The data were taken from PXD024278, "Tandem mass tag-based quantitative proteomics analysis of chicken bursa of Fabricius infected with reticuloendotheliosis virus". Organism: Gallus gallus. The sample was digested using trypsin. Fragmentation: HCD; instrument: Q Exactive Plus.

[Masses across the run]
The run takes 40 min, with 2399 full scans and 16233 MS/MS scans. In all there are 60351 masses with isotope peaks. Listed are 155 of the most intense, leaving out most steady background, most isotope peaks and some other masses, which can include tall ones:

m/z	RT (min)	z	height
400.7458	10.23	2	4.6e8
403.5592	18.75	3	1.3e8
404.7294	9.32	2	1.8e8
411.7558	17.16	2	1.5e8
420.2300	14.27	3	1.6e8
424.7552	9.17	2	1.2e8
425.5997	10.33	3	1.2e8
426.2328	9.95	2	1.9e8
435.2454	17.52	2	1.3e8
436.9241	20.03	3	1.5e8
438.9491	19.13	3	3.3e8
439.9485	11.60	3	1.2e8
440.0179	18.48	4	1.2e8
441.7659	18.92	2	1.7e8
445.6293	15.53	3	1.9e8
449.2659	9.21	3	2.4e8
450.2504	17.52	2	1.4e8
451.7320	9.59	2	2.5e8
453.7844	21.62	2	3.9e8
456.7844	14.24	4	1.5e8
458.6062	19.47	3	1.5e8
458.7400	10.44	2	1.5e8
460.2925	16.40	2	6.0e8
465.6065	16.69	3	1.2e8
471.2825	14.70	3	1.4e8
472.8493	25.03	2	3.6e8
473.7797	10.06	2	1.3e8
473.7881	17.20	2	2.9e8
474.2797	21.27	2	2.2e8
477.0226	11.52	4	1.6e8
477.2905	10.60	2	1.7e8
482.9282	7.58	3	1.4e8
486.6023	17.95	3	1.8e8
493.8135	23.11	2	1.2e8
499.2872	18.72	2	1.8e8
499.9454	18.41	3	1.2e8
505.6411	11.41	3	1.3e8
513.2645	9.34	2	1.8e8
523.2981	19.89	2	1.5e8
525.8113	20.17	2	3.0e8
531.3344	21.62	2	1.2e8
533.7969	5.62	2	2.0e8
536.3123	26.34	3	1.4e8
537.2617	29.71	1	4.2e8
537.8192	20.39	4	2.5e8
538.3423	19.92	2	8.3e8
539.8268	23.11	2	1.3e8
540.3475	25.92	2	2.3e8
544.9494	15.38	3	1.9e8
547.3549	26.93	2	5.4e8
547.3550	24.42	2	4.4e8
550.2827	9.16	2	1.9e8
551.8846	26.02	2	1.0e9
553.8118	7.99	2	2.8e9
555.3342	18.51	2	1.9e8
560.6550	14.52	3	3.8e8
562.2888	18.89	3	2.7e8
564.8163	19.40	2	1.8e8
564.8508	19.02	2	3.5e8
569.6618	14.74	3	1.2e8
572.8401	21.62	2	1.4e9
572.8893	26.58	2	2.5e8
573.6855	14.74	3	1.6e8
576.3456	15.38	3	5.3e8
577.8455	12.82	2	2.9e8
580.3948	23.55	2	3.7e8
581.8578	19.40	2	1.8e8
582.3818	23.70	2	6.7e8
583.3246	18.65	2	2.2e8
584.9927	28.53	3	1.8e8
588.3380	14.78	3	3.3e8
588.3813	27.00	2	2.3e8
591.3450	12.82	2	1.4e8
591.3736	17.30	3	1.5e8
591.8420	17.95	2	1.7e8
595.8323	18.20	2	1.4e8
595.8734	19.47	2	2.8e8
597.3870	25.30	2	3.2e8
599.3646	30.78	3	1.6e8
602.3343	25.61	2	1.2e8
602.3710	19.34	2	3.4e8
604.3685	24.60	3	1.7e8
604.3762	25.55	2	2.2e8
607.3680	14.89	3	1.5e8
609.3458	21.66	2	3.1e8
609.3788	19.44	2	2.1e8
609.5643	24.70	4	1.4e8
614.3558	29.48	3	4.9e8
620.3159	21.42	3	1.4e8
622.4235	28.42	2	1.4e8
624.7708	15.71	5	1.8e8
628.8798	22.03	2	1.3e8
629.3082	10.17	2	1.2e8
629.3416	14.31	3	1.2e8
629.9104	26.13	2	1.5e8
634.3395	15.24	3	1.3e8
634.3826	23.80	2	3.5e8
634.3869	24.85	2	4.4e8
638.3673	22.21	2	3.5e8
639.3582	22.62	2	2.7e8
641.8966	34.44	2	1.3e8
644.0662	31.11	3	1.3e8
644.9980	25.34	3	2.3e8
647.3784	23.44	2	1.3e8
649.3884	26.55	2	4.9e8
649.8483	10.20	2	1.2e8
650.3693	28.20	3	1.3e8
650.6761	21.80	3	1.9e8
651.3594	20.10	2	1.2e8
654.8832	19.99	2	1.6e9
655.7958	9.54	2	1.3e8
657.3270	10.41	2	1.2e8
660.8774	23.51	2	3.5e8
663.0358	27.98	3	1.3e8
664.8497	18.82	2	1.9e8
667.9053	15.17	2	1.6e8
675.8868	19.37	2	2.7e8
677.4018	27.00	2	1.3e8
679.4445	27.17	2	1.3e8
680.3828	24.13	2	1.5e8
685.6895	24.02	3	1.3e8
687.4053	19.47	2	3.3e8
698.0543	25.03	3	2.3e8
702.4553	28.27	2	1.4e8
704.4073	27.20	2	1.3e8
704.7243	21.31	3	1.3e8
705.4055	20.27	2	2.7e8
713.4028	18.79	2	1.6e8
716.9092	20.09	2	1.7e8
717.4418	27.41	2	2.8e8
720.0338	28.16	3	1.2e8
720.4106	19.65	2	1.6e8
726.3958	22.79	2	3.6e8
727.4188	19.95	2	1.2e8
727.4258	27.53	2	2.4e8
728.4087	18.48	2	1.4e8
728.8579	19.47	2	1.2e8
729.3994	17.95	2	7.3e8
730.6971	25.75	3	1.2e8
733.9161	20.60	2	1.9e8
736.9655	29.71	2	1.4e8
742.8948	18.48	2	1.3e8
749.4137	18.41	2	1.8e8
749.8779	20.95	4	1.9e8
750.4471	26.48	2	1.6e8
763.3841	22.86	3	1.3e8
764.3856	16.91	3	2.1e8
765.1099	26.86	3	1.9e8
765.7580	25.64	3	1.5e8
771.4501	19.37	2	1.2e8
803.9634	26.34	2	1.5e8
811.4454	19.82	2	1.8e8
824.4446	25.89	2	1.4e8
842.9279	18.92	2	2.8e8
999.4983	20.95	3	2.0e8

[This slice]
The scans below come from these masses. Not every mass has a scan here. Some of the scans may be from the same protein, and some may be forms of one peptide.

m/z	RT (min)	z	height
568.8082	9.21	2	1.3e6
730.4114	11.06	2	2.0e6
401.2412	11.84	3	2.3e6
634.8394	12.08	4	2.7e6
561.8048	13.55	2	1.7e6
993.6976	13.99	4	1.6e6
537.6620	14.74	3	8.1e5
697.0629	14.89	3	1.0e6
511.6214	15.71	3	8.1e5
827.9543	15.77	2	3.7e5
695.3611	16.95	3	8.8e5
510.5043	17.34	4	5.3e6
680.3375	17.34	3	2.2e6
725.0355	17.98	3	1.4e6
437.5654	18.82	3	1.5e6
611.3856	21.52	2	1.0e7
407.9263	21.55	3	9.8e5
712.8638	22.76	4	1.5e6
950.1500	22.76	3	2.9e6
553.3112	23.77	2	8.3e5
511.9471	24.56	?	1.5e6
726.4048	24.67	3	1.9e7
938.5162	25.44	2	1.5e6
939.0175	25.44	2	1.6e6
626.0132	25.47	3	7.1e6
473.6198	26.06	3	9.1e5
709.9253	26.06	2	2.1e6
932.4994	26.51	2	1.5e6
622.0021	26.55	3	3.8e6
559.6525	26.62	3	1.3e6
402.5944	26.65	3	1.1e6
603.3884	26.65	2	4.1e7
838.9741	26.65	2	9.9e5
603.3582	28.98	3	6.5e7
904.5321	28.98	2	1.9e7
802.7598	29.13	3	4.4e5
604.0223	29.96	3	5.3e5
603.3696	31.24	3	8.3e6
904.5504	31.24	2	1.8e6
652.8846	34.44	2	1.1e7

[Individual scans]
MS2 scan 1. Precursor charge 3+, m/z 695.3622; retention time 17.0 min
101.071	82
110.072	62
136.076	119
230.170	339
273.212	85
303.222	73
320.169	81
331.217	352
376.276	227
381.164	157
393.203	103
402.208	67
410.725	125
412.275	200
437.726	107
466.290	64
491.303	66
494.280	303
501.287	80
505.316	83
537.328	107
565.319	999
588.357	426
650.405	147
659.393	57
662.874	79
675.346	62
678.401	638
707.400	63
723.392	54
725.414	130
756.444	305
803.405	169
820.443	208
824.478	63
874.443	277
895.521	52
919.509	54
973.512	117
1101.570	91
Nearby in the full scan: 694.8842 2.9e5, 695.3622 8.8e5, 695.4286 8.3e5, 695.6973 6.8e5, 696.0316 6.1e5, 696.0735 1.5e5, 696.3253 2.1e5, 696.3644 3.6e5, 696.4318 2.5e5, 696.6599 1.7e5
Assignments: imm Q = 101.071, imm Y = 136.076, intact tag = 230.170, y1 = 376.276, y5-17^2+ = 402.208, y5^2+ = 410.725, b3 = 501.287, y2 = 505.316, y3-64 = 588.357, y4-64 = 659.393, b5 = 675.346, y4 = 723.392, y5-64 = 756.444, b6 = 803.405, y5 = 820.443, b7 = 874.443, y6-64 = 919.509, b8 = 973.512, b9 = 1101.570
Shortlist:
1) [TMT6plex]-GVDSSQAVQYPAM[Oxidation]EK[TMT6plex]	secure
Protein: KIAA1217 (KIAA1217, A0A8V0XQ45)

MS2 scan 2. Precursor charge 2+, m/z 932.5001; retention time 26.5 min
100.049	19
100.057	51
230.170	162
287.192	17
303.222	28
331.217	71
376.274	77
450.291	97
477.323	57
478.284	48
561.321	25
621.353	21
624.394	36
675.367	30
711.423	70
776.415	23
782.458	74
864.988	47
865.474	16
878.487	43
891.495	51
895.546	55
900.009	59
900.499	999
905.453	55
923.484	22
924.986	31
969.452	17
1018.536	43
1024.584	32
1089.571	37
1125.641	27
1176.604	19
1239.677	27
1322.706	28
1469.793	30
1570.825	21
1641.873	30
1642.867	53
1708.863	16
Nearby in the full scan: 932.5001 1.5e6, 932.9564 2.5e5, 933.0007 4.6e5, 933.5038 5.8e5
Assignments: intact tag = 230.170, a1 = 303.222, b1 = 331.217, y1 = 376.274, a2 = 450.291, y2 = 477.323, b2 = 478.284, b3-64 = 561.321, y3 = 624.394, b4-64 = 675.367, y4 = 711.423, b5-64 = 776.415, y5 = 782.458, y6 = 895.546, precursor-64^2+ = 900.499, b6-64 = 905.453, precursor-18^2+ = 923.484, b6 = 969.452, b7-64 = 1018.536, y7 = 1024.584, b8-64 = 1089.571, y8 = 1125.641, b9-64 = 1176.604, y9 = 1239.677, y10-64 = 1322.706
Shortlist:
1) [TMT6plex]-TFM[Oxidation]NTELASFTK[TMT6plex]	secure
Protein: Protein S100-A11 (S100A11, P24479)

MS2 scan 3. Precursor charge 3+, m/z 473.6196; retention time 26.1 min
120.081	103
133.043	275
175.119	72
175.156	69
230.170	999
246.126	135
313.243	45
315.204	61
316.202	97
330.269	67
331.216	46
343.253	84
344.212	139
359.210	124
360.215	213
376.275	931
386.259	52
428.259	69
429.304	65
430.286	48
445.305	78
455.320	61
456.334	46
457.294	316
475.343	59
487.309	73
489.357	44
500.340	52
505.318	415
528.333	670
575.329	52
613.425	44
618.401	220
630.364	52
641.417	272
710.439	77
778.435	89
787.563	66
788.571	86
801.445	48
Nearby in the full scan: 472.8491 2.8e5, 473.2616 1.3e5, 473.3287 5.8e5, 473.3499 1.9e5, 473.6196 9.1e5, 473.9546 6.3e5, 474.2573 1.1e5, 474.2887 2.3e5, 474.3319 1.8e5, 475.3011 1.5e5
Assignments: imm C(cam) = 133.043, intact tag = 230.170, b1 = 344.212, y1 = 376.275, a2 = 429.304, b2 = 457.294, y2-18 = 487.309, a3 = 500.340, y2 = 505.318, b3 = 528.333, a4 = 613.425, y3 = 618.401, b4 = 641.417, y4 = 778.435, b5 = 801.445
Shortlist:
1) [TMT6plex]-NLAIC[Carbamidomethyl]LEK[TMT6plex]	secure
Protein: Large ribosomal subunit protein mL62 (MRPL58, A0A8V1ALN3)

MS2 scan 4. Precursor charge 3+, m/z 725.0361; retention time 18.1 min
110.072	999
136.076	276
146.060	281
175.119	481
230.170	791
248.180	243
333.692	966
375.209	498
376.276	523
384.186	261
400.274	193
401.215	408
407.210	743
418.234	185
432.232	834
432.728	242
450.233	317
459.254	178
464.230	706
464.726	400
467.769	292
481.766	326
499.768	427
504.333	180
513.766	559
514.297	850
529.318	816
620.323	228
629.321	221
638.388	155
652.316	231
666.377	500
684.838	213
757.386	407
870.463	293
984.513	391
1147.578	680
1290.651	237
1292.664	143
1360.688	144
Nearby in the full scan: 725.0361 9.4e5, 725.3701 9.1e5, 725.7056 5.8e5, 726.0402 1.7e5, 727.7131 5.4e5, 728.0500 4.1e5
Assignments: imm H = 110.072, imm Y = 136.076, y1 = 175.119, intact tag = 230.170, b4^2+ = 333.692, y3-17 = 384.186, b2 = 400.274, y3 = 401.215, b5^2+ = 407.210, b6^2+ = 464.230, b7^2+ = 513.766, y4 = 514.297, b3 = 529.318, y5 = 629.321, b9^2+ = 652.316, b4 = 666.377, y6 = 757.386, y7 = 870.463, y8 = 984.513, y9 = 1147.578, y11 = 1360.688
Shortlist:
1) [TMT6plex]-AVEHM[Oxidation]NVYNIQDIPER	secure
Protein: glycerophosphocholine cholinephosphodiesterase (ENPP6, A0A8V0XU85)

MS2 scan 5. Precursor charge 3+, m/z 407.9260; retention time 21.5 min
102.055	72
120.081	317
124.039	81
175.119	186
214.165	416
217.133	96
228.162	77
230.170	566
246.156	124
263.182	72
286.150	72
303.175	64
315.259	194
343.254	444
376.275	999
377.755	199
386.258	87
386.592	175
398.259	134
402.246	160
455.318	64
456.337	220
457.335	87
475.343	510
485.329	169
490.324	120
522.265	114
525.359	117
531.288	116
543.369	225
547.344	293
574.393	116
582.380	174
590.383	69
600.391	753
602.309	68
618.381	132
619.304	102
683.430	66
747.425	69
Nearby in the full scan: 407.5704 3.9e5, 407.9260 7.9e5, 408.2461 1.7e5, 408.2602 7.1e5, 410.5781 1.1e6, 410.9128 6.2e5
Assignments: intact tag = 230.170, a1 = 315.259, b1 = 343.254, y1 = 376.275, precursor-64^3+ = 386.592, precursor-17^3+ = 402.246, b2 = 456.337, y2-18 = 457.335, y2 = 475.343, b3-18 = 525.359, b3 = 543.369, b4-18 = 582.380, b4 = 600.391, b5-64 = 683.430, b5 = 747.425
Shortlist:
1) [TMT6plex]-LLSGM[Oxidation]VK[TMT6plex]	secure
Protein: Lysine--tRNA ligase (CHST4, A0A8V0Y121)

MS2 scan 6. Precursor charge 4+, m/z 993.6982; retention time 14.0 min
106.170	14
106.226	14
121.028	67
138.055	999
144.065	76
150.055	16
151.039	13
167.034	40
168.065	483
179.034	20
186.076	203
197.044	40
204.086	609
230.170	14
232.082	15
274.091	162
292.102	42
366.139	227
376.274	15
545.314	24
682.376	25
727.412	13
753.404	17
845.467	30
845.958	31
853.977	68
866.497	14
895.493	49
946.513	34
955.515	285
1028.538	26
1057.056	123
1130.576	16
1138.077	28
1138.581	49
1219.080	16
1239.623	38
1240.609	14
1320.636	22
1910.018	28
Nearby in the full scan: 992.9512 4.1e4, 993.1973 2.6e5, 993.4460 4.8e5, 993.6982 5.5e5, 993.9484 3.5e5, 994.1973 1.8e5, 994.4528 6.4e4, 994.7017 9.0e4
Assignments: oxonium HexNAc fragment = 138.055, oxonium HexNAc fragment = 144.065, oxonium HexNAc-2H2O = 168.065, oxonium HexNAc-H2O = 186.076, oxonium HexNAc = 204.086, intact tag = 230.170, oxonium NeuAc-H2O = 274.091, oxonium NeuAc = 292.102, oxonium HexHexNAc = 366.139, y1 = 376.274, b3 = 545.314, b4 = 682.376, y4 = 727.412, b5 = 753.404, Y0^2+ = 853.977, b6 = 866.497, Y1^2+ = 955.515, Y1+Fuc^2+ = 1028.538, Y2^2+ = 1057.056, Y3^2+ = 1138.077, Y3^2+ iso1 = 1138.581, Y1 = 1910.018
Shortlist:
1) [TMT6plex]-ESVHAIN[Glycan:HexNAc5Hex5Fuc1NeuAc1]STYK[TMT6plex] isolated at M+2	probable
Protein: Cadherin-1 (CDH1, P08641)

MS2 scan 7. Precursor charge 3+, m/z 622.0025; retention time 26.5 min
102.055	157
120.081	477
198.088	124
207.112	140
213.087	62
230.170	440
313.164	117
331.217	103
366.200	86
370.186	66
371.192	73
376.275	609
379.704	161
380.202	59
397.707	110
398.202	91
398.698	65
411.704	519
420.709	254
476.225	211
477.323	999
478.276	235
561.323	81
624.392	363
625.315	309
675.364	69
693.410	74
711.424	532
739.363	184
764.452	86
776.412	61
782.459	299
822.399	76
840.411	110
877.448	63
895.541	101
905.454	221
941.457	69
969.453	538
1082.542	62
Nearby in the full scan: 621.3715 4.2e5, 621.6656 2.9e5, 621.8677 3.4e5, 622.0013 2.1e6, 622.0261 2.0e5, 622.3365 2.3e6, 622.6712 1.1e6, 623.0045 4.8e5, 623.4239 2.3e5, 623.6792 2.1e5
The same neutral mass as scan 2, in a different charge state and at about the same time. Shared peaks include scan 2's b1, b6, y1, y2, y3, y4, y5 and y6.
Assignments: imm E = 102.055, imm F = 120.081, intact tag = 230.170, b1 = 331.217, y1 = 376.275, y2 = 477.323, b3-64 = 561.323, y3 = 624.392, b3 = 625.315, b4-64 = 675.364, y4-18 = 693.410, y4 = 711.424, b4 = 739.363, y5-18 = 764.452, b5-64 = 776.412, y5 = 782.459, b5-18 = 822.399, b5 = 840.411, y6 = 895.541, b6-64 = 905.454, a6 = 941.457, b6 = 969.453, b7 = 1082.542
Shortlist:
1) [TMT6plex]-TFM[Oxidation]NTELASFTK[TMT6plex]	secure
Protein: Protein S100-A11 (S100A11, P24479)

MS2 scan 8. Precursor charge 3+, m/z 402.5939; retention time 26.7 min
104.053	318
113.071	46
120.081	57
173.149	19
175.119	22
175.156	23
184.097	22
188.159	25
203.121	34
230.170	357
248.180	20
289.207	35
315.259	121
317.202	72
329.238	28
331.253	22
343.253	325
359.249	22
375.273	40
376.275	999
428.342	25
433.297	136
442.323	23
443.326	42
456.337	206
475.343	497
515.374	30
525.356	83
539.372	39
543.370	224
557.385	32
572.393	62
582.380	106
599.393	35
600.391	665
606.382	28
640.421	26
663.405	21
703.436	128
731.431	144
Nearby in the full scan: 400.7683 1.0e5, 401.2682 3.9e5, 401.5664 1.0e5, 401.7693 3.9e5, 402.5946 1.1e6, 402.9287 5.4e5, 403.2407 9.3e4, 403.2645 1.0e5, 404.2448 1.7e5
Compared with scan 5, this peptide measures about 16.00 Da lighter. The peaks in common include scan 5's b1, b2, b3, b4, y1 and y2. Moved by the same mass: scan 5's b5 to 731.431.
Assignments: imm M = 104.053, intact tag = 230.170, a1 = 315.259, b1 = 343.253, y1-17 = 359.249, y1 = 376.275, a2 = 428.342, b2 = 456.337, y2 = 475.343, a3 = 515.374, b3-18 = 525.356, b3 = 543.370, a4 = 572.393, b4-18 = 582.380, b4 = 600.391, y3 = 606.382, y4 = 663.405, a5 = 703.436, b5 = 731.431
Shortlist:
1) [TMT6plex]-LLSGMVK[TMT6plex]	secure
Protein: Lysine--tRNA ligase (CHST4, A0A8V0Y121)

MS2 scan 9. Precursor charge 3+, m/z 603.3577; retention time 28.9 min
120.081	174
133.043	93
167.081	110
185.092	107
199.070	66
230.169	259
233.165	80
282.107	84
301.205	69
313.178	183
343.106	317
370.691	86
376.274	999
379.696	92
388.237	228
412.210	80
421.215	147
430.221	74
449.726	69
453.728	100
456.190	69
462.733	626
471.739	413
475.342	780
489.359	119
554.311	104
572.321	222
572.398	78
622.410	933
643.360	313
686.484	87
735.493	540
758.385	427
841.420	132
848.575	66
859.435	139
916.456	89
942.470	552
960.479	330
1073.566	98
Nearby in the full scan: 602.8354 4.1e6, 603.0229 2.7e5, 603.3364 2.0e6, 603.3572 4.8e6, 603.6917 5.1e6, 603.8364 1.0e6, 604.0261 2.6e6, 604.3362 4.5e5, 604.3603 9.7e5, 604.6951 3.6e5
Assignments: imm F = 120.081, internal SP-18 = 167.081, internal SP = 185.092, intact tag = 230.169, b1 = 301.205, y1 = 376.274, b2 = 388.237, y2 = 475.342, b4-18 = 554.311, b4 = 572.321, y3 = 622.410, b5 = 643.360, y4 = 735.493, b6 = 758.385, b7-18 = 841.420, y5 = 848.575, b7 = 859.435, b8-18 = 942.470, b8 = 960.479, b9 = 1073.566
Shortlist:
1) [TMT6plex]-ASPSADTTILFVK[TMT6plex]	secure
Protein: Translocon-associated protein subunit alpha (SSR1, A0A8V0Y4P5)

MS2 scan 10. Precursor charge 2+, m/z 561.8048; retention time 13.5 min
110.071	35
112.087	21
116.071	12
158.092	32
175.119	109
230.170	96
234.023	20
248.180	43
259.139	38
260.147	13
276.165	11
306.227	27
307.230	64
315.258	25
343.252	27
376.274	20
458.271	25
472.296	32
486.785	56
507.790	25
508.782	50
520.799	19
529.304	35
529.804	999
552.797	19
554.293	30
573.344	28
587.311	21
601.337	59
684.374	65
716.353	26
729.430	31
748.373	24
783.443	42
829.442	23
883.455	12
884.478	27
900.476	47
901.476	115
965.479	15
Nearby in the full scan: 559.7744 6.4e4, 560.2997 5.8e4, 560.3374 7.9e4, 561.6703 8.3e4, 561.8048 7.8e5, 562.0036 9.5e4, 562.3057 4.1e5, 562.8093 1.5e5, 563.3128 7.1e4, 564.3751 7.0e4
Assignments: imm R-17 = 112.087, y1-17 = 158.092, y1 = 175.119, intact tag = 230.170, y2-17 = 259.139, y2 = 276.165, a1 = 315.258, b1 = 343.252, y4-64 = 458.271, b2 = 472.296, precursor-64^2+ = 529.804, precursor-18^2+ = 552.797, a3 = 573.344, y5-64 = 587.311, b3 = 601.337, b4-64 = 684.374, y6-64 = 716.353, b4 = 748.373, b5-64 = 783.443
Shortlist:
1) [TMT6plex]-LEEM[Oxidation]VTR	secure
Protein: Tumor susceptibility 101 (UEVLD, E1BWW2)

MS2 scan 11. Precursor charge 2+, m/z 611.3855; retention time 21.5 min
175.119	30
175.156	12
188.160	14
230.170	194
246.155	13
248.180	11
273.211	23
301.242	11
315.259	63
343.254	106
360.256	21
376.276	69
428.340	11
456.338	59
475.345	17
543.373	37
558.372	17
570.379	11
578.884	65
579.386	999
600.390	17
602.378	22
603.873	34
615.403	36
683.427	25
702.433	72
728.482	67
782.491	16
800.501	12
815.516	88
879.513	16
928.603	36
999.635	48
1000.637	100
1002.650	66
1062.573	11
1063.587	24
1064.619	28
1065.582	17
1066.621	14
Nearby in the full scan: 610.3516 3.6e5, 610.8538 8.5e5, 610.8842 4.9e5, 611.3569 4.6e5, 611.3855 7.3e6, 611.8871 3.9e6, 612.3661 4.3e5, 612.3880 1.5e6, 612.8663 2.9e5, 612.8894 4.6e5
Same neutral mass as scan 5, at another charge and at about the same time. The peaks in common include scan 5's b1, b2, b3, b4, y1 and y2.
Assignments: intact tag = 230.170, a1 = 315.259, b1 = 343.254, y1 = 376.276, a2 = 428.340, b2 = 456.338, y2 = 475.345, b3 = 543.373, precursor-64^2+ = 579.386, b4 = 600.390, precursor-18^2+ = 602.378, y4-64 = 615.403, b5-64 = 683.427, y5-64 = 702.433, b6-64 = 782.491, y6-64 = 815.516, y6 = 879.513
Shortlist:
1) [TMT6plex]-LLSGM[Oxidation]VK[TMT6plex]	secure
Protein: Lysine--tRNA ligase (CHST4, A0A8V0Y121)

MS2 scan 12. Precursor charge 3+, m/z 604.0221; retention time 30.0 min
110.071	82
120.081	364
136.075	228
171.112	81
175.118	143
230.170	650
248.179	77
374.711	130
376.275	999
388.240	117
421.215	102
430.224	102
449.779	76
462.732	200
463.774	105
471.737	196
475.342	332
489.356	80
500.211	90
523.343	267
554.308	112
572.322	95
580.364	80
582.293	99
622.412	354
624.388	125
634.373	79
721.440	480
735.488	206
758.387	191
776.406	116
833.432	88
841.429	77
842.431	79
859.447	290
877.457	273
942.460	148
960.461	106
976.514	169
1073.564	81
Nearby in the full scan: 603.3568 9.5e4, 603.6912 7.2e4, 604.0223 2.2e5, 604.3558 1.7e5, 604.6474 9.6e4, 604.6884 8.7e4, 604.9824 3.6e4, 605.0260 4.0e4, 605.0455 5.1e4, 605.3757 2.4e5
Assignments: imm F = 120.081, intact tag = 230.170, y1 = 376.275, b2 = 388.240, y2 = 475.342, b4-18 = 554.308, b4 = 572.322, y3 = 622.412, y4 = 735.488, b6 = 758.387, b7-18 = 841.429, b7-18 iso1 = 842.431, b9 = 1073.564
Shortlist:
1) [TMT6plex]-ASPSADTTILFVK[TMT6plex] isolated at M+2	probable
Protein: Translocon-associated protein subunit alpha (SSR1, A0A8V0Y4P5)

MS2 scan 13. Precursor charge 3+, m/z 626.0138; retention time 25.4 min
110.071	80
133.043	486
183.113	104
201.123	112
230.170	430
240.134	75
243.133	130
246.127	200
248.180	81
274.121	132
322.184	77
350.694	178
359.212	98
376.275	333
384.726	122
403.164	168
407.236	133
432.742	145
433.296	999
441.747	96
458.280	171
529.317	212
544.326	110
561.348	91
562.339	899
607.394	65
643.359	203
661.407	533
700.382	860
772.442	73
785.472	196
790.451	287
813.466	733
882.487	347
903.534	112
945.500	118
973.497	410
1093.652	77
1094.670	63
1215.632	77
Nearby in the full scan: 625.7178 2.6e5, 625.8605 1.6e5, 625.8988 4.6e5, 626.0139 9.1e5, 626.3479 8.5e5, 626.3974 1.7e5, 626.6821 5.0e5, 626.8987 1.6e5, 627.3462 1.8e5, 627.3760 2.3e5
Assignments: imm C(cam) = 133.043, intact tag = 230.170, internal LE = 243.133, internal LC[Carbamidomethyl]-28 = 246.127, internal LC[Carbamidomethyl] = 274.121, b1 = 359.212, y1 = 376.275, internal C[Carbamidomethyl]LE = 403.164, y2 = 433.296, b2 = 458.280, b3 = 529.317, y3-18 = 544.326, y3 = 562.339, b4 = 643.359, y4 = 661.407, b5 = 700.382, y5-18 = 772.442, a6 = 785.472, y5 = 790.451, b6 = 813.466, y6 = 903.534, a7 = 945.500, b7 = 973.497, b9 = 1215.632
Shortlist:
1) [TMT6plex]-EVANGLC[Carbamidomethyl]LEVEGK[TMT6plex]	secure
Protein: Translationally-controlled tumor protein homolog (TPT1, P43347)

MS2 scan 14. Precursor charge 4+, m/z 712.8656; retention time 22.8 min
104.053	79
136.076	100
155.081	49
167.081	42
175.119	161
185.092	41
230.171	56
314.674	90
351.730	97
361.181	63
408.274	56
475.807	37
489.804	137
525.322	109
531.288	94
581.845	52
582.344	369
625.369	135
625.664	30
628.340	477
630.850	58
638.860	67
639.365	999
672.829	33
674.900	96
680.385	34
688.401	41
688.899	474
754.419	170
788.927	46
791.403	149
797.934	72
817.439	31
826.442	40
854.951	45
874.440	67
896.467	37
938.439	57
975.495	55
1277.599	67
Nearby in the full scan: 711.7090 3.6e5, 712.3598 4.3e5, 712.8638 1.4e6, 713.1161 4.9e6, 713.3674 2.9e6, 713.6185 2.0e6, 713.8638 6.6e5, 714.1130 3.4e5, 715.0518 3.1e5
Assignments: imm M = 104.053, imm Y = 136.076, internal PG = 155.081, y1 = 175.119, intact tag = 230.171, y6^2+ = 314.674, b2^2+ = 351.730, y3 = 361.181, b3^2+ = 408.274, b4^2+ = 489.804, b5^2+ = 525.322, y5 = 531.288, b6^2+ = 582.344, y6 = 628.340, b7-17^2+ = 630.850, b7^2+ = 639.365, b8-17^2+ = 680.385, b8^2+ = 688.899, b9^2+ = 754.419, b10-18^2+ = 788.927, y7 = 791.403, b10^2+ = 797.934, b11-18^2+ = 817.439, b11^2+ = 826.442, b12^2+ = 854.951, y8-64 = 874.440, b13-18^2+ = 896.467, y8 = 938.439
Shortlist:
1) [TMT6plex]-K[TMT6plex]DLYANNVMSGGTTM[Oxidation]YPGIADR	secure
Protein: Actin, alpha skeletal muscle (ACTA1, P68139)

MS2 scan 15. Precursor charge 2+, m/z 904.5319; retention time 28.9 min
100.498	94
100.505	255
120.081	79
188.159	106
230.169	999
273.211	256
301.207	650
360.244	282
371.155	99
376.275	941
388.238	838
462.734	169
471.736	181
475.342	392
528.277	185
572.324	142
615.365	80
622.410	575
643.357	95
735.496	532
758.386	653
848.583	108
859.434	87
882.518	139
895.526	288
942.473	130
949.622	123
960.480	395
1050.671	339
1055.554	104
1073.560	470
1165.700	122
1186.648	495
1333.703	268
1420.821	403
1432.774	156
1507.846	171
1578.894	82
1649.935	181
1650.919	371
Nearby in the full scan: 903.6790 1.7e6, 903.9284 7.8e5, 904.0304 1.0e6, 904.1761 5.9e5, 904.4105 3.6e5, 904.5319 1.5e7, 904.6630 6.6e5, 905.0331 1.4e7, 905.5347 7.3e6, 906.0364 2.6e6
The same neutral mass as scan 9, in a different charge state and at about the same time. Recurring here: scan 9's b7, b8, b9, y1, y2, y3, y4 and y5.
Assignments: imm F = 120.081, intact tag = 230.169, a1 = 273.211, b1 = 301.207, a2 = 360.244, internal PSAD = 371.155, y1 = 376.275, b2 = 388.238, y2 = 475.342, b4 = 572.324, a5 = 615.365, y3 = 622.410, b5 = 643.357, y4 = 735.496, b6 = 758.386, y5 = 848.583, b7 = 859.434, precursor-18^2+ = 895.526, b8-18 = 942.473, y6 = 949.622, b8 = 960.480, y7 = 1050.671, b9-18 = 1055.554, b9 = 1073.560, y8 = 1165.700, b10 = 1186.648, b11 = 1333.703, y11 = 1420.821, b12 = 1432.774, y12 = 1507.846
Shortlist:
1) [TMT6plex]-ASPSADTTILFVK[TMT6plex]	secure
Protein: Translocon-associated protein subunit alpha (SSR1, A0A8V0Y4P5)

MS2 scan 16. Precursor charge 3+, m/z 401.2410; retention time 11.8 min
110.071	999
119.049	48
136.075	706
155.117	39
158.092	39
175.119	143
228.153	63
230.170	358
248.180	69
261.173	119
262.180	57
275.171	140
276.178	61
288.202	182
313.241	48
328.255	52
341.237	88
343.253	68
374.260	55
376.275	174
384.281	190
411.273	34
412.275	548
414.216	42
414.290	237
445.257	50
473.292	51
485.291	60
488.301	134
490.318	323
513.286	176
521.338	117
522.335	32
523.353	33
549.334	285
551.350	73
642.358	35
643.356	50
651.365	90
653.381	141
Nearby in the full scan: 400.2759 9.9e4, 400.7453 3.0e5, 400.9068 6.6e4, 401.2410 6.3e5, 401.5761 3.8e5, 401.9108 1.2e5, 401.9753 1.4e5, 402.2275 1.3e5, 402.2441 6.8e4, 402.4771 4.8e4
Assignments: none
Shortlist: no confident match

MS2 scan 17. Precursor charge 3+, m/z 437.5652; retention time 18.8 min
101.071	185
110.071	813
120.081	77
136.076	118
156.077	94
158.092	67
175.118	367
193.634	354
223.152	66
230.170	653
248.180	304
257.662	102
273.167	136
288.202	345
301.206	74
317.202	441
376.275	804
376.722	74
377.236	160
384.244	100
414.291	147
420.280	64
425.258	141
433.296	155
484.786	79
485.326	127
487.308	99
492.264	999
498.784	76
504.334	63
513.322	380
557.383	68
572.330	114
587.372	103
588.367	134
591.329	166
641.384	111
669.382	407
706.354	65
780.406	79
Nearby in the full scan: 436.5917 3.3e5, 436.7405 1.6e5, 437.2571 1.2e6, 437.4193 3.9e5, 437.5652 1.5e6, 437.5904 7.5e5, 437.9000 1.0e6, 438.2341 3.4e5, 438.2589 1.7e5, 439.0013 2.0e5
Assignments: none
Shortlist: no confident match

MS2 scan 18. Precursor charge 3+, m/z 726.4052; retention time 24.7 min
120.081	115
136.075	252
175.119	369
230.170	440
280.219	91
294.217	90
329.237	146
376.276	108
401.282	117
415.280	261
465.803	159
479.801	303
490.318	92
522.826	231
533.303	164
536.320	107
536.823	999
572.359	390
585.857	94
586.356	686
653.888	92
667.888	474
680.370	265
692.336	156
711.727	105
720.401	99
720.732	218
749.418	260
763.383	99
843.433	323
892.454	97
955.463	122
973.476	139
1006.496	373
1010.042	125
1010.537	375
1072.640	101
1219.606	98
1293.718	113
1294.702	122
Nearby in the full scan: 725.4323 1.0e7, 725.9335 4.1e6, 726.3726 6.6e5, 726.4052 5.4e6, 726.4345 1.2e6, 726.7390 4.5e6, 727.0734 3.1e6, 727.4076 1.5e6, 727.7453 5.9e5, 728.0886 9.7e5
Assignments: imm F = 120.081, imm Y = 136.075, y1 = 175.119, intact tag = 230.170, b1^2+ = 294.217, b3^2+ = 415.280, b4^2+ = 479.801, y5 = 533.303, b5^2+ = 536.823, b6^2+ = 586.356, b7^2+ = 667.888, y6 = 680.370, precursor-18^3+ = 720.401, precursor-17^3+ = 720.732, b8^2+ = 749.418, y7 = 843.433, y8 = 1006.496, b5 = 1072.640, y10 = 1219.606
Shortlist:
1) [TMT6plex]-K[TMT6plex]LEENVYYFGTTVR	secure
Protein: Complex I assembly factor ACAD9, mitochondrial (RCJMB04_20f2, Q5ZJ68)

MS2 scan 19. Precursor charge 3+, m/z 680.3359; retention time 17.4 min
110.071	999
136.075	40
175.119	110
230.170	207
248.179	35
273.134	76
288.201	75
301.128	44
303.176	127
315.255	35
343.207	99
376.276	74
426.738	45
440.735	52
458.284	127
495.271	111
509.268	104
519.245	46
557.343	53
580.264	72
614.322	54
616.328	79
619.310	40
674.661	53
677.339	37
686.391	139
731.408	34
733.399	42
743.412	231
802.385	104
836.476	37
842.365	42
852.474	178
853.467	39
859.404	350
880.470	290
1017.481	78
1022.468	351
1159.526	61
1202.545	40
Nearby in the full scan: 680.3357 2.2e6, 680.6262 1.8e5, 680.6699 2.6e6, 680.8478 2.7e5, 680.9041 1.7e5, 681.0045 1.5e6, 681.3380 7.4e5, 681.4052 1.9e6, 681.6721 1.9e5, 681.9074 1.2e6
Assignments: imm H = 110.071, imm Y = 136.075, y1 = 175.119, intact tag = 230.170, internal HY-28 = 273.134, internal HY = 301.128, y2 = 303.176, a1 = 315.255, b6^2+ = 440.735, b2 = 458.284, b7^2+ = 509.268, b3 = 557.343, y9^2+ = 580.264, b9^2+ = 619.310, precursor-17^3+ = 674.661, b4 = 686.391, b5 = 743.412, y6 = 802.385, a6 = 852.474, y7 = 859.404, b6 = 880.470, y8 = 1022.468, y9 = 1159.526
Shortlist:
1) [TMT6plex]-IDVEGHHYGPWSEQR	secure
Protein: glycerophosphocholine cholinephosphodiesterase (ENPP6, A0A8V0XU85)

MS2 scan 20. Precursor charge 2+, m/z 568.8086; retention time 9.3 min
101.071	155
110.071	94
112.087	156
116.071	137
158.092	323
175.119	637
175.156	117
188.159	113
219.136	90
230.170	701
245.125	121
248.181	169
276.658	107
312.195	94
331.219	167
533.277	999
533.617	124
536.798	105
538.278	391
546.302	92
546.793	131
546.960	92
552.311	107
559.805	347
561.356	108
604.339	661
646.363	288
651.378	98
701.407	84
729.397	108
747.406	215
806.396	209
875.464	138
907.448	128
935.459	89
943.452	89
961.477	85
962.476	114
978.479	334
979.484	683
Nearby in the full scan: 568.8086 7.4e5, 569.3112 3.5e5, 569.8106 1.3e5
Assignments: imm Q = 101.071, imm R-17 = 112.087, y1-17 = 158.092, y1 = 175.119, intact tag = 230.170, y2-17 = 245.125, b1 = 331.219, b3 = 533.277, precursor-18^2+ = 559.805, y5 = 604.339, b4 = 646.363, b5-18 = 729.397, b5 = 747.406, y7 = 806.396, b6 = 875.464
Shortlist:
1) [TMT6plex]-TSDITQSR	secure
Protein: Interferon regulatory factor 2 (IRF2, Q98925)

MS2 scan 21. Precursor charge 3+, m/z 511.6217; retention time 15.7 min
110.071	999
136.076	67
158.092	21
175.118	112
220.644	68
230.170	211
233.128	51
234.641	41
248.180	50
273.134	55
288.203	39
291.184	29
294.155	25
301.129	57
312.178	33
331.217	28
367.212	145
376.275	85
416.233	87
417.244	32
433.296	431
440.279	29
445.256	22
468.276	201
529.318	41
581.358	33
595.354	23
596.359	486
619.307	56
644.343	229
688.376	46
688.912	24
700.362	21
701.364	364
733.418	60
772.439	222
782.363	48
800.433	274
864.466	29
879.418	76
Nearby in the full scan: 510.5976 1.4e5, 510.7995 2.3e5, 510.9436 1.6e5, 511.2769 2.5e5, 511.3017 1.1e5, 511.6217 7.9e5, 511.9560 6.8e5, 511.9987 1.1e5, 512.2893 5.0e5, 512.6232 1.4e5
Assignments: imm H = 110.071, imm Y = 136.076, intact tag = 230.170, internal HY-28 = 273.134, internal GVH = 294.155, internal HY = 301.129, y4^2+ = 367.212, y1 = 376.275, b2 = 416.233, y2 = 433.296, y6^2+ = 445.256, b3 = 529.318, y3 = 596.359, b4 = 644.343, b5 = 701.364, y4 = 733.418, a6 = 772.439, b6 = 800.433
Shortlist:
1) [TMT6plex]-GEIDGVHYGK[TMT6plex]	secure
Protein: Torsin-1A (LOC417192, A0A8V1AGK6)

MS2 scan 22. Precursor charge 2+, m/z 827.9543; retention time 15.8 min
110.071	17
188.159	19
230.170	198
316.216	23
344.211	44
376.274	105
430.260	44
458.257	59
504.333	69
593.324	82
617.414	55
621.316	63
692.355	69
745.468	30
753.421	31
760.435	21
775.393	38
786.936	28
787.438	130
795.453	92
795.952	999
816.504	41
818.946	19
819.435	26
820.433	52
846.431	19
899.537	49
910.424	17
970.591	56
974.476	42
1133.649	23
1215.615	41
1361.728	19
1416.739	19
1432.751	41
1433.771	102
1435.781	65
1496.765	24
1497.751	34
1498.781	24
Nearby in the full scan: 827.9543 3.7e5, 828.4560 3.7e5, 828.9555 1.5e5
Assignments: intact tag = 230.170, a1 = 316.216, b1 = 344.211, y1 = 376.274, a2 = 430.260, b2 = 458.257, y2 = 504.333, a3 = 593.324, y3 = 617.414, b3 = 621.316, b4 = 692.355, y4 = 745.468, b5-64 = 775.393, precursor-64^2+ = 795.952, y5 = 816.504, precursor-18^2+ = 818.946, precursor-17^2+ = 819.435, b6-64 = 846.431, b6 = 910.424, y8-64 = 1133.649
Shortlist:
1) [TMT6plex]-NNYAM[Oxidation]AQLQK[TMT6plex]	secure
Protein: Complex I assembly factor ACAD9, mitochondrial (RCJMB04_20f2, Q5ZJ68)

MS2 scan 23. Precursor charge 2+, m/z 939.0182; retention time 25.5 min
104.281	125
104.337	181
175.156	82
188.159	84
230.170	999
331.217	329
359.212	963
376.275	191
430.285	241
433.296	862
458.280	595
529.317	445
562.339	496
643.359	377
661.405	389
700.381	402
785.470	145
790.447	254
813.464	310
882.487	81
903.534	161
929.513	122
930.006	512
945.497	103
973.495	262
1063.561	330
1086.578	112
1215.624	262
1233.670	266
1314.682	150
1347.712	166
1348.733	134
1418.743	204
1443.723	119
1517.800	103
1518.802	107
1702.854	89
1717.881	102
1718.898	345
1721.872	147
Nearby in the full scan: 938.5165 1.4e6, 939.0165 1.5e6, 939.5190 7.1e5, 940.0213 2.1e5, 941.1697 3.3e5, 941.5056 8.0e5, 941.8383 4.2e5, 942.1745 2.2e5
Assignments: intact tag = 230.170, a1 = 331.217, b1 = 359.212, y1 = 376.275, a2 = 430.285, y2 = 433.296, b2 = 458.280, b3 = 529.317, y3 = 562.339, b4 = 643.359, y4 = 661.405, b5 = 700.381, a6 = 785.470, y5 = 790.447, b6 = 813.464, y6 = 903.534, precursor-18^2+ = 929.513, precursor-17^2+ = 930.006, a7 = 945.497, b7 = 973.495, y7 = 1063.561, b8 = 1086.578, b9 = 1215.624, y9 = 1233.670, b10 = 1314.682, y10 = 1347.712, y11 = 1418.743, b11 = 1443.723
Shortlist:
1) [TMT6plex]-EVANGLC[Carbamidomethyl]LEVEGK[TMT6plex] isolated at M+1	secure
Protein: Translationally-controlled tumor protein homolog (TPT1, P43347)

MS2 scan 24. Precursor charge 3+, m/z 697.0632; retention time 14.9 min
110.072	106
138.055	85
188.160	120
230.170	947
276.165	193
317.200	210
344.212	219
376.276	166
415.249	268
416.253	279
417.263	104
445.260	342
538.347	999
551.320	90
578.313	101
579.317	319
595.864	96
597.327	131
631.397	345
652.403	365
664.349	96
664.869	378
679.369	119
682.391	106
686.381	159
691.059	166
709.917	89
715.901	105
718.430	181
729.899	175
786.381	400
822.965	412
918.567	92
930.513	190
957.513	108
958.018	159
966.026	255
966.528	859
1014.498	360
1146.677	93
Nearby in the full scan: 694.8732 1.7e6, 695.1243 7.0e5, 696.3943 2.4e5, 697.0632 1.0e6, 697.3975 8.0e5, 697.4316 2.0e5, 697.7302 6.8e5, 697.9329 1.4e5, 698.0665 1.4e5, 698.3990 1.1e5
Assignments: intact tag = 230.170, b1 = 317.200, y1 = 376.276, a2 = 417.263, b2 = 445.260, y6^2+ = 538.347, y7^2+ = 595.864, y4 = 631.397, y8^2+ = 652.403, b8^2+ = 686.381, precursor-18^3+ = 691.059, y9^2+ = 709.917, y5 = 718.430, b9^2+ = 729.899, b5 = 786.381, y11^2+ = 822.965, b7 = 1014.498
Shortlist:
1) [TMT6plex]-SQPEDLDK[TMT6plex]SPTGK[TMT6plex]	secure
Protein: KIAA1217 (KIAA1217, A0A8V0XQ45)

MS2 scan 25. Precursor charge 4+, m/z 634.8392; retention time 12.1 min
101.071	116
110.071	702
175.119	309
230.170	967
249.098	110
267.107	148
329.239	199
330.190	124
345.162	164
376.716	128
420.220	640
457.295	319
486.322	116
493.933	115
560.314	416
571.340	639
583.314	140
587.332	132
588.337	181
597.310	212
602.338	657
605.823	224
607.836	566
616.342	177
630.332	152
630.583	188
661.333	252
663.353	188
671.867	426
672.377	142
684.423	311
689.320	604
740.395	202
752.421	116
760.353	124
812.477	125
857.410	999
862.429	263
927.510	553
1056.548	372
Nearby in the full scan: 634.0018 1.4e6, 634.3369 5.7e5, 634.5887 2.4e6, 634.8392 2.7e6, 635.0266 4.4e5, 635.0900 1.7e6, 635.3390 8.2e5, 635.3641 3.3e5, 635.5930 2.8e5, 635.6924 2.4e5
Assignments: imm Q = 101.071, imm H = 110.071, y1 = 175.119, intact tag = 230.170, internal EH-18 = 249.098, internal EH = 267.107, b1 = 329.239, y7^2+ = 345.162, y4 = 420.220, b2 = 457.295, internal QK[TMT6plex] = 486.322, y12^3+ = 493.933, b10^3+ = 560.314, b3 = 571.340, b8^2+ = 597.310, y10^2+ = 607.836, b12^3+ = 616.342, precursor-17^4+ = 630.332, precursor-17^4+ iso1 = 630.583, b9^2+ = 661.333, y11-17^2+ = 663.353, y11^2+ = 671.867, b4 = 684.423, y7 = 689.320, y12^2+ = 740.395, internal EHQK[TMT6plex] = 752.421, y8 = 760.353, b5 = 812.477, y9 = 857.410, y14^2+ = 862.429, b6 = 927.510, b7 = 1056.548
Shortlist:
1) [TMT6plex]-VQNLQDEHQK[TMT6plex]PAPGDSASR isolated at M+1	secure
Protein: Phosphodiesterase 4D interacting protein (PDE4DIP, A0A8V0YSF3)

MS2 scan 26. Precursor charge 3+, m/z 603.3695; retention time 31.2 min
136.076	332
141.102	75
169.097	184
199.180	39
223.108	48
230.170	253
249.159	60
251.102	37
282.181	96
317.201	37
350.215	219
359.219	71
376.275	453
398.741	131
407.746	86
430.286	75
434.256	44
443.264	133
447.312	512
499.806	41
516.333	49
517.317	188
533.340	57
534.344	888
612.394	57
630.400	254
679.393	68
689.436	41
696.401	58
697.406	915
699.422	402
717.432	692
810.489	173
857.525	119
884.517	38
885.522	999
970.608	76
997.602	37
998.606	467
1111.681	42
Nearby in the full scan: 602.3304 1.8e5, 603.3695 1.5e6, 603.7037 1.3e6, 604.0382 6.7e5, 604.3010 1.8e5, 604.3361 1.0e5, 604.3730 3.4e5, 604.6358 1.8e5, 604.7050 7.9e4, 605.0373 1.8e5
Assignments: imm Y = 136.076, internal PA-28 = 141.102, internal PA = 169.097, internal YS-28 = 223.108, intact tag = 230.170, internal YS = 251.102, internal PAL = 282.181, b1 = 317.201, y1 = 376.275, b2 = 430.286, y2 = 447.312, y3-18 = 516.333, b3 = 517.317, y3 = 534.344, b4-18 = 612.394, b4 = 630.400, y4-18 = 679.393, a5 = 689.436, y4 = 697.406, b5-18 = 699.422, b5 = 717.432, y5 = 810.489, a7 = 857.525, b7 = 885.522, a8 = 970.608, b8 = 998.606, b9 = 1111.681
Shortlist:
1) [TMT6plex]-SLSLSPALIYSAK[TMT6plex]	secure
Protein: Succinate dehydrogenase cytochrome b560 subunit, mitochondrial (SDHC, A0A8V1A4F1)

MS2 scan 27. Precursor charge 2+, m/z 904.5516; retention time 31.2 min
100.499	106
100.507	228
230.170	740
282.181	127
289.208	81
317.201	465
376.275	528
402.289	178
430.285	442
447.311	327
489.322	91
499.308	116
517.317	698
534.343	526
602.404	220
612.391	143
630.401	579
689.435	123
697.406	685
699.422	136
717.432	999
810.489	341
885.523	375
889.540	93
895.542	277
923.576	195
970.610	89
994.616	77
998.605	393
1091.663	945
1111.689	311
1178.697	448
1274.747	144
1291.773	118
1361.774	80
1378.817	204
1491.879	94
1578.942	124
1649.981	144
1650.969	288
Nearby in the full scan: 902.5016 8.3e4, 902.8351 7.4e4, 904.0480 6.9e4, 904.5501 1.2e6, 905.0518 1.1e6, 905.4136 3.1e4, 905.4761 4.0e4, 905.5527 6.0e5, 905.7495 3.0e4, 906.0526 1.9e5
The same neutral mass as scan 26, at another charge and at about the same time. The peaks in common include scan 26's b7, b8, b9, y1, y2, y3, y4 and y5.
Assignments: intact tag = 230.170, internal PAL = 282.181, a1 = 289.208, b1 = 317.201, y1 = 376.275, a2 = 402.289, b2 = 430.285, y2 = 447.311, a3 = 489.322, b3-18 = 499.308, b3 = 517.317, y3 = 534.343, a4 = 602.404, b4-18 = 612.391, b4 = 630.401, a5 = 689.435, y4 = 697.406, b5-18 = 699.422, b5 = 717.432, y5 = 810.489, b7 = 885.523, precursor-18^2+ = 895.542, y6 = 923.576, a8 = 970.610, y7 = 994.616, b8 = 998.605, y8 = 1091.663, b9 = 1111.689, y9 = 1178.697, b10 = 1274.747, y10 = 1291.773, b11 = 1361.774, y11 = 1378.817
Shortlist:
1) [TMT6plex]-SLSLSPALIYSAK[TMT6plex]	secure
Protein: Succinate dehydrogenase cytochrome b560 subunit, mitochondrial (SDHC, A0A8V1A4F1)

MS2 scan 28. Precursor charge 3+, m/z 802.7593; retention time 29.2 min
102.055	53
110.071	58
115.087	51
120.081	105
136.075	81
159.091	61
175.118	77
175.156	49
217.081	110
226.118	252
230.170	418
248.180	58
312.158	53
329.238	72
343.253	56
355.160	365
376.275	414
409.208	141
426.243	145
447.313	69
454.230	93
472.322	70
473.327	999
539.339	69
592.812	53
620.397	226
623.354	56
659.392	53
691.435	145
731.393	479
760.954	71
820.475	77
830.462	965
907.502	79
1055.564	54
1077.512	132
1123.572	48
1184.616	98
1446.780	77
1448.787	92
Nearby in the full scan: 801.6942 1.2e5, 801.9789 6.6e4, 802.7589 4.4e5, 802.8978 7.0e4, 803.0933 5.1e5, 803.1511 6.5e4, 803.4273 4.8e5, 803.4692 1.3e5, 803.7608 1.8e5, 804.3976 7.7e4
Assignments: imm E = 102.055, imm F = 120.081, internal SE = 217.081, internal PQ = 226.118, intact tag = 230.170, b1 = 329.238, internal PQE = 355.160, y1 = 376.275, internal EVPQ = 454.230, y2 = 473.327, y3 = 620.397, y4 = 691.435, b4 = 731.393, y5 = 820.475, b5 = 830.462, y6 = 907.502, b7 = 1055.564, y8 = 1123.572, b8 = 1184.616
Shortlist:
1) [TMT6plex]-VC[Carbamidomethyl]LEVPQEVSESEAFPK[TMT6plex]	secure
Protein: Lysine-specific demethylase 4A (KDM4A, E1C6D5)

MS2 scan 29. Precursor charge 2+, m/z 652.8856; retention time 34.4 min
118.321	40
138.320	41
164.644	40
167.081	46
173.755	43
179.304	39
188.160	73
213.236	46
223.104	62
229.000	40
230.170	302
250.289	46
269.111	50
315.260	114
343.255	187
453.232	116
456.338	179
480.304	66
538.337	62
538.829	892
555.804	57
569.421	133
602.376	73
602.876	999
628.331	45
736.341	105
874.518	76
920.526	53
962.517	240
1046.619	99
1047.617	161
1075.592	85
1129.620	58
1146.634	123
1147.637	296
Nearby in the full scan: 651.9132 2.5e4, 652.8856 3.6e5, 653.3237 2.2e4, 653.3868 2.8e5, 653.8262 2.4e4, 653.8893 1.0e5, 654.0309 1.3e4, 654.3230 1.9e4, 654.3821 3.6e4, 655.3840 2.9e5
Assignments: intact tag = 230.170, a1 = 315.260, b1 = 343.255, b2 = 456.338, b3 = 569.421, y6 = 736.341, y8 = 962.517
Shortlist:
1) [TMT6plex]-LLLAESHHR	outside chance
Protein: Coiled-coil domain containing 69 (CCDC69, A0A8V0YWG5), if the peptide is right

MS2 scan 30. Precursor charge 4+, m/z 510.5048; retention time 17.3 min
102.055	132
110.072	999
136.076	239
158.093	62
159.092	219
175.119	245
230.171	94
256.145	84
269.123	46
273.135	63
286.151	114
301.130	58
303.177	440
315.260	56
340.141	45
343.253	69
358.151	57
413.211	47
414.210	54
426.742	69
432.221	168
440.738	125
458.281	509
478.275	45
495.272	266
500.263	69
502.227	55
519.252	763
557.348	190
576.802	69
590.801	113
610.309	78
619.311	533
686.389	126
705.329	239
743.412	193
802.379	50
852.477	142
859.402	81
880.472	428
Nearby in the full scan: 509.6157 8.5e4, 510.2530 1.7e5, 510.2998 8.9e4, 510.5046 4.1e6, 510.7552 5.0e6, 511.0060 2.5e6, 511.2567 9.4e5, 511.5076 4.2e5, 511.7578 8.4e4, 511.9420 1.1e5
The same neutral mass as scan 19, at another charge and at about the same time. Shared peaks include scan 19's b5, b6, b6^2+, b9^2+, y1, y2, y6 and y7.
Assignments: imm E = 102.055, imm H = 110.072, imm Y = 136.076, y1-17 = 158.093, imm W = 159.092, y1 = 175.119, intact tag = 230.171, internal HY-28 = 273.135, y2-17 = 286.151, internal HY = 301.130, y2 = 303.177, a1 = 315.260, b1 = 343.253, internal HYG = 358.151, b9^3+ = 413.211, y3-18 = 414.210, y3 = 432.221, b6^2+ = 440.738, b2 = 458.281, b7-18^2+ = 500.263, y4-17 = 502.227, y4 = 519.252, b3 = 557.348, b8^2+ = 590.801, b9-18^2+ = 610.309, b9^2+ = 619.311, b4 = 686.389, y5 = 705.329, b5 = 743.412, y6 = 802.379, a6 = 852.477, y7 = 859.402, b6 = 880.472
Shortlist:
1) [TMT6plex]-IDVEGHHYGPWSEQR	secure
Protein: glycerophosphocholine cholinephosphodiesterase (ENPP6, A0A8V0XU85)

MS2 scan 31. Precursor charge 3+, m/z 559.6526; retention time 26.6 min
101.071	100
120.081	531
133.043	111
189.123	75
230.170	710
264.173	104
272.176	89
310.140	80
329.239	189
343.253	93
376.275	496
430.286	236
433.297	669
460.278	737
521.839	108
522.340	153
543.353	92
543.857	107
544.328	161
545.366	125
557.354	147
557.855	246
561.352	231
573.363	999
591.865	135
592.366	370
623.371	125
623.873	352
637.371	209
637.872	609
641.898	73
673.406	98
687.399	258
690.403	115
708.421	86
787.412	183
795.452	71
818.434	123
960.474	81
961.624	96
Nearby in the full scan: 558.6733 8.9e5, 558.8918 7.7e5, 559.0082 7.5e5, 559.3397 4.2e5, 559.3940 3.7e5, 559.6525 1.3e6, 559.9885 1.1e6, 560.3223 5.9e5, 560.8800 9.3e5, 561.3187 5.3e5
Assignments: imm Q = 101.071, imm F = 120.081, intact tag = 230.170, internal PPN[Deamidated] = 310.140, b1 = 329.239, y1 = 376.275, y2 = 433.297, b2 = 460.278, y3-17 = 544.328, a3 = 545.366, y3 = 561.352, b3 = 573.363, y4 = 708.421, y5 = 795.452
Shortlist:
1) [TMT6plex]-VMLPPN[Deamidated]SFQGK[TMT6plex]	probable
Protein: 2,4-dienoyl-CoA reductase [(3E)-enoyl-CoA-producing], mitochondrial (DECR1, A0A8V0YG03)

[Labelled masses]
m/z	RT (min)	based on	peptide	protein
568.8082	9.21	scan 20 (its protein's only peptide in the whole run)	[TMT6plex]-TSDITQSR	IRF2 (rests on one peptide)
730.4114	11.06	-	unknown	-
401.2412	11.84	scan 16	unknown	-
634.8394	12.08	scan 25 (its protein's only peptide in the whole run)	[TMT6plex]-VQNLQDEHQK[TMT6plex]PAPGDSASR isolated at M+1	PDE4DIP (rests on one peptide)
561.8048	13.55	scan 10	[TMT6plex]-LEEM[Oxidation]VTR	UEVLD
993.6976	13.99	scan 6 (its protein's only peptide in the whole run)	[TMT6plex]-ESVHAIN[Glycan:HexNAc5Hex5Fuc1NeuAc1]STYK[TMT6plex] isolated at M+2	CDH1 (rests on one peptide)
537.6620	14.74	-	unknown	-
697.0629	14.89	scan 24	[TMT6plex]-SQPEDLDK[TMT6plex]SPTGK[TMT6plex]	KIAA1217 (A0A8V0XQ45)
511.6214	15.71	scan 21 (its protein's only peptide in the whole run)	[TMT6plex]-GEIDGVHYGK[TMT6plex]	Torsin-1A (A0A8V1AGK6) (rests on one peptide)
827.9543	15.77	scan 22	[TMT6plex]-NNYAM[Oxidation]AQLQK[TMT6plex]	Complex I assembly factor ACAD9, mitochondrial (Q5ZJ68)
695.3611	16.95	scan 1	[TMT6plex]-GVDSSQAVQYPAM[Oxidation]EK[TMT6plex]	KIAA1217 (A0A8V0XQ45)
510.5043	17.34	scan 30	[TMT6plex]-IDVEGHHYGPWSEQR	ENPP6
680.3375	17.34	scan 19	[TMT6plex]-IDVEGHHYGPWSEQR	ENPP6
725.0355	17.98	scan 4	[TMT6plex]-AVEHM[Oxidation]NVYNIQDIPER	ENPP6
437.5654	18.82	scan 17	unknown	-
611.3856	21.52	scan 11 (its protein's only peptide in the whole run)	[TMT6plex]-LLSGM[Oxidation]VK[TMT6plex]	CHST4 (rests on one peptide)
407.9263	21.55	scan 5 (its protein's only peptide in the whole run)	[TMT6plex]-LLSGM[Oxidation]VK[TMT6plex]	CHST4 (rests on one peptide)
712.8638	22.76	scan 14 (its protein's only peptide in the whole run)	[TMT6plex]-K[TMT6plex]DLYANNVMSGGTTM[Oxidation]YPGIADR	ACTA1 (rests on one peptide)
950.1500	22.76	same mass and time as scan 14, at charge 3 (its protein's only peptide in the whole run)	[TMT6plex]-K[TMT6plex]DLYANNVMSGGTTM[Oxidation]YPGIADR	ACTA1 (rests on one peptide)
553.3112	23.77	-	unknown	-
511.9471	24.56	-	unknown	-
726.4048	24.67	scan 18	[TMT6plex]-K[TMT6plex]LEENVYYFGTTVR	Complex I assembly factor ACAD9, mitochondrial (Q5ZJ68)
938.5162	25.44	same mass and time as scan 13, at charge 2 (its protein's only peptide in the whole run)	[TMT6plex]-EVANGLC[Carbamidomethyl]LEVEGK[TMT6plex]	TPT1 (rests on one peptide)
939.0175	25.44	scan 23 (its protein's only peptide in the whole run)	[TMT6plex]-EVANGLC[Carbamidomethyl]LEVEGK[TMT6plex] isolated at M+1	TPT1 (rests on one peptide)
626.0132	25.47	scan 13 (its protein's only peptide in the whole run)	[TMT6plex]-EVANGLC[Carbamidomethyl]LEVEGK[TMT6plex]	TPT1 (rests on one peptide)
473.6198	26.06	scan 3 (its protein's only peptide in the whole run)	[TMT6plex]-NLAIC[Carbamidomethyl]LEK[TMT6plex]	MRPL58 (rests on one peptide)
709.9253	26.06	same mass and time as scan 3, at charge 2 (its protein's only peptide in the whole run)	[TMT6plex]-NLAIC[Carbamidomethyl]LEK[TMT6plex]	MRPL58 (rests on one peptide)
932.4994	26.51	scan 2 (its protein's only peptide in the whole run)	[TMT6plex]-TFM[Oxidation]NTELASFTK[TMT6plex]	S100A11 (rests on one peptide)
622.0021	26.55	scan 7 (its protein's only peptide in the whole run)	[TMT6plex]-TFM[Oxidation]NTELASFTK[TMT6plex]	S100A11 (rests on one peptide)
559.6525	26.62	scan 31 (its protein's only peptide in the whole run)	[TMT6plex]-VMLPPN[Deamidated]SFQGK[TMT6plex]	DECR1 (rests on one peptide)
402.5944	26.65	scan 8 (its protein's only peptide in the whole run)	[TMT6plex]-LLSGMVK[TMT6plex]	CHST4 (rests on one peptide)
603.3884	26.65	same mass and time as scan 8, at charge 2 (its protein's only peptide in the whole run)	[TMT6plex]-LLSGMVK[TMT6plex]	CHST4 (rests on one peptide)
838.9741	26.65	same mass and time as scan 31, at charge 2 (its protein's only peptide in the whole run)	[TMT6plex]-VMLPPN[Deamidated]SFQGK[TMT6plex]	DECR1 (rests on one peptide)
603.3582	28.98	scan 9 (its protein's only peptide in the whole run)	[TMT6plex]-ASPSADTTILFVK[TMT6plex]	SSR1 (rests on one peptide)
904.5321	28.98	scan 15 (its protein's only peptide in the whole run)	[TMT6plex]-ASPSADTTILFVK[TMT6plex]	SSR1 (rests on one peptide)
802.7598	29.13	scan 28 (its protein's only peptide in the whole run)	[TMT6plex]-VC[Carbamidomethyl]LEVPQEVSESEAFPK[TMT6plex]	KDM4A (rests on one peptide)
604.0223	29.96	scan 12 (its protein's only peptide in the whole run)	[TMT6plex]-ASPSADTTILFVK[TMT6plex] isolated at M+2	SSR1 (rests on one peptide)
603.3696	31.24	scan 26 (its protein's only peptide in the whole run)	[TMT6plex]-SLSLSPALIYSAK[TMT6plex]	SDHC (rests on one peptide)
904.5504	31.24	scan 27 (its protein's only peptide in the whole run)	[TMT6plex]-SLSLSPALIYSAK[TMT6plex]	SDHC (rests on one peptide)
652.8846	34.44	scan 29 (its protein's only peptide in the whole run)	[TMT6plex]-LLLAESHHR (only a guess)	CCDC69, if the peptide is right (rests on one peptide)

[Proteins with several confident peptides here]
- Scans 1 and 24: 2 peptides of KIAA1217 (KIAA1217, A0A8V0XQ45). These scans cover residues 818-832 and 1629-1641 of its 1942 residues.
- Scans 4, 19 and 30: 2 peptides of glycerophosphocholine cholinephosphodiesterase (ENPP6, A0A8V0XU85). These scans cover residues 188-202 and 288-303 of its 460 residues.
- Scans 18 and 22: 2 peptides of Complex I assembly factor ACAD9, mitochondrial (RCJMB04_20f2, Q5ZJ68). These scans cover residues 493-506 and 572-581 of its 614 residues.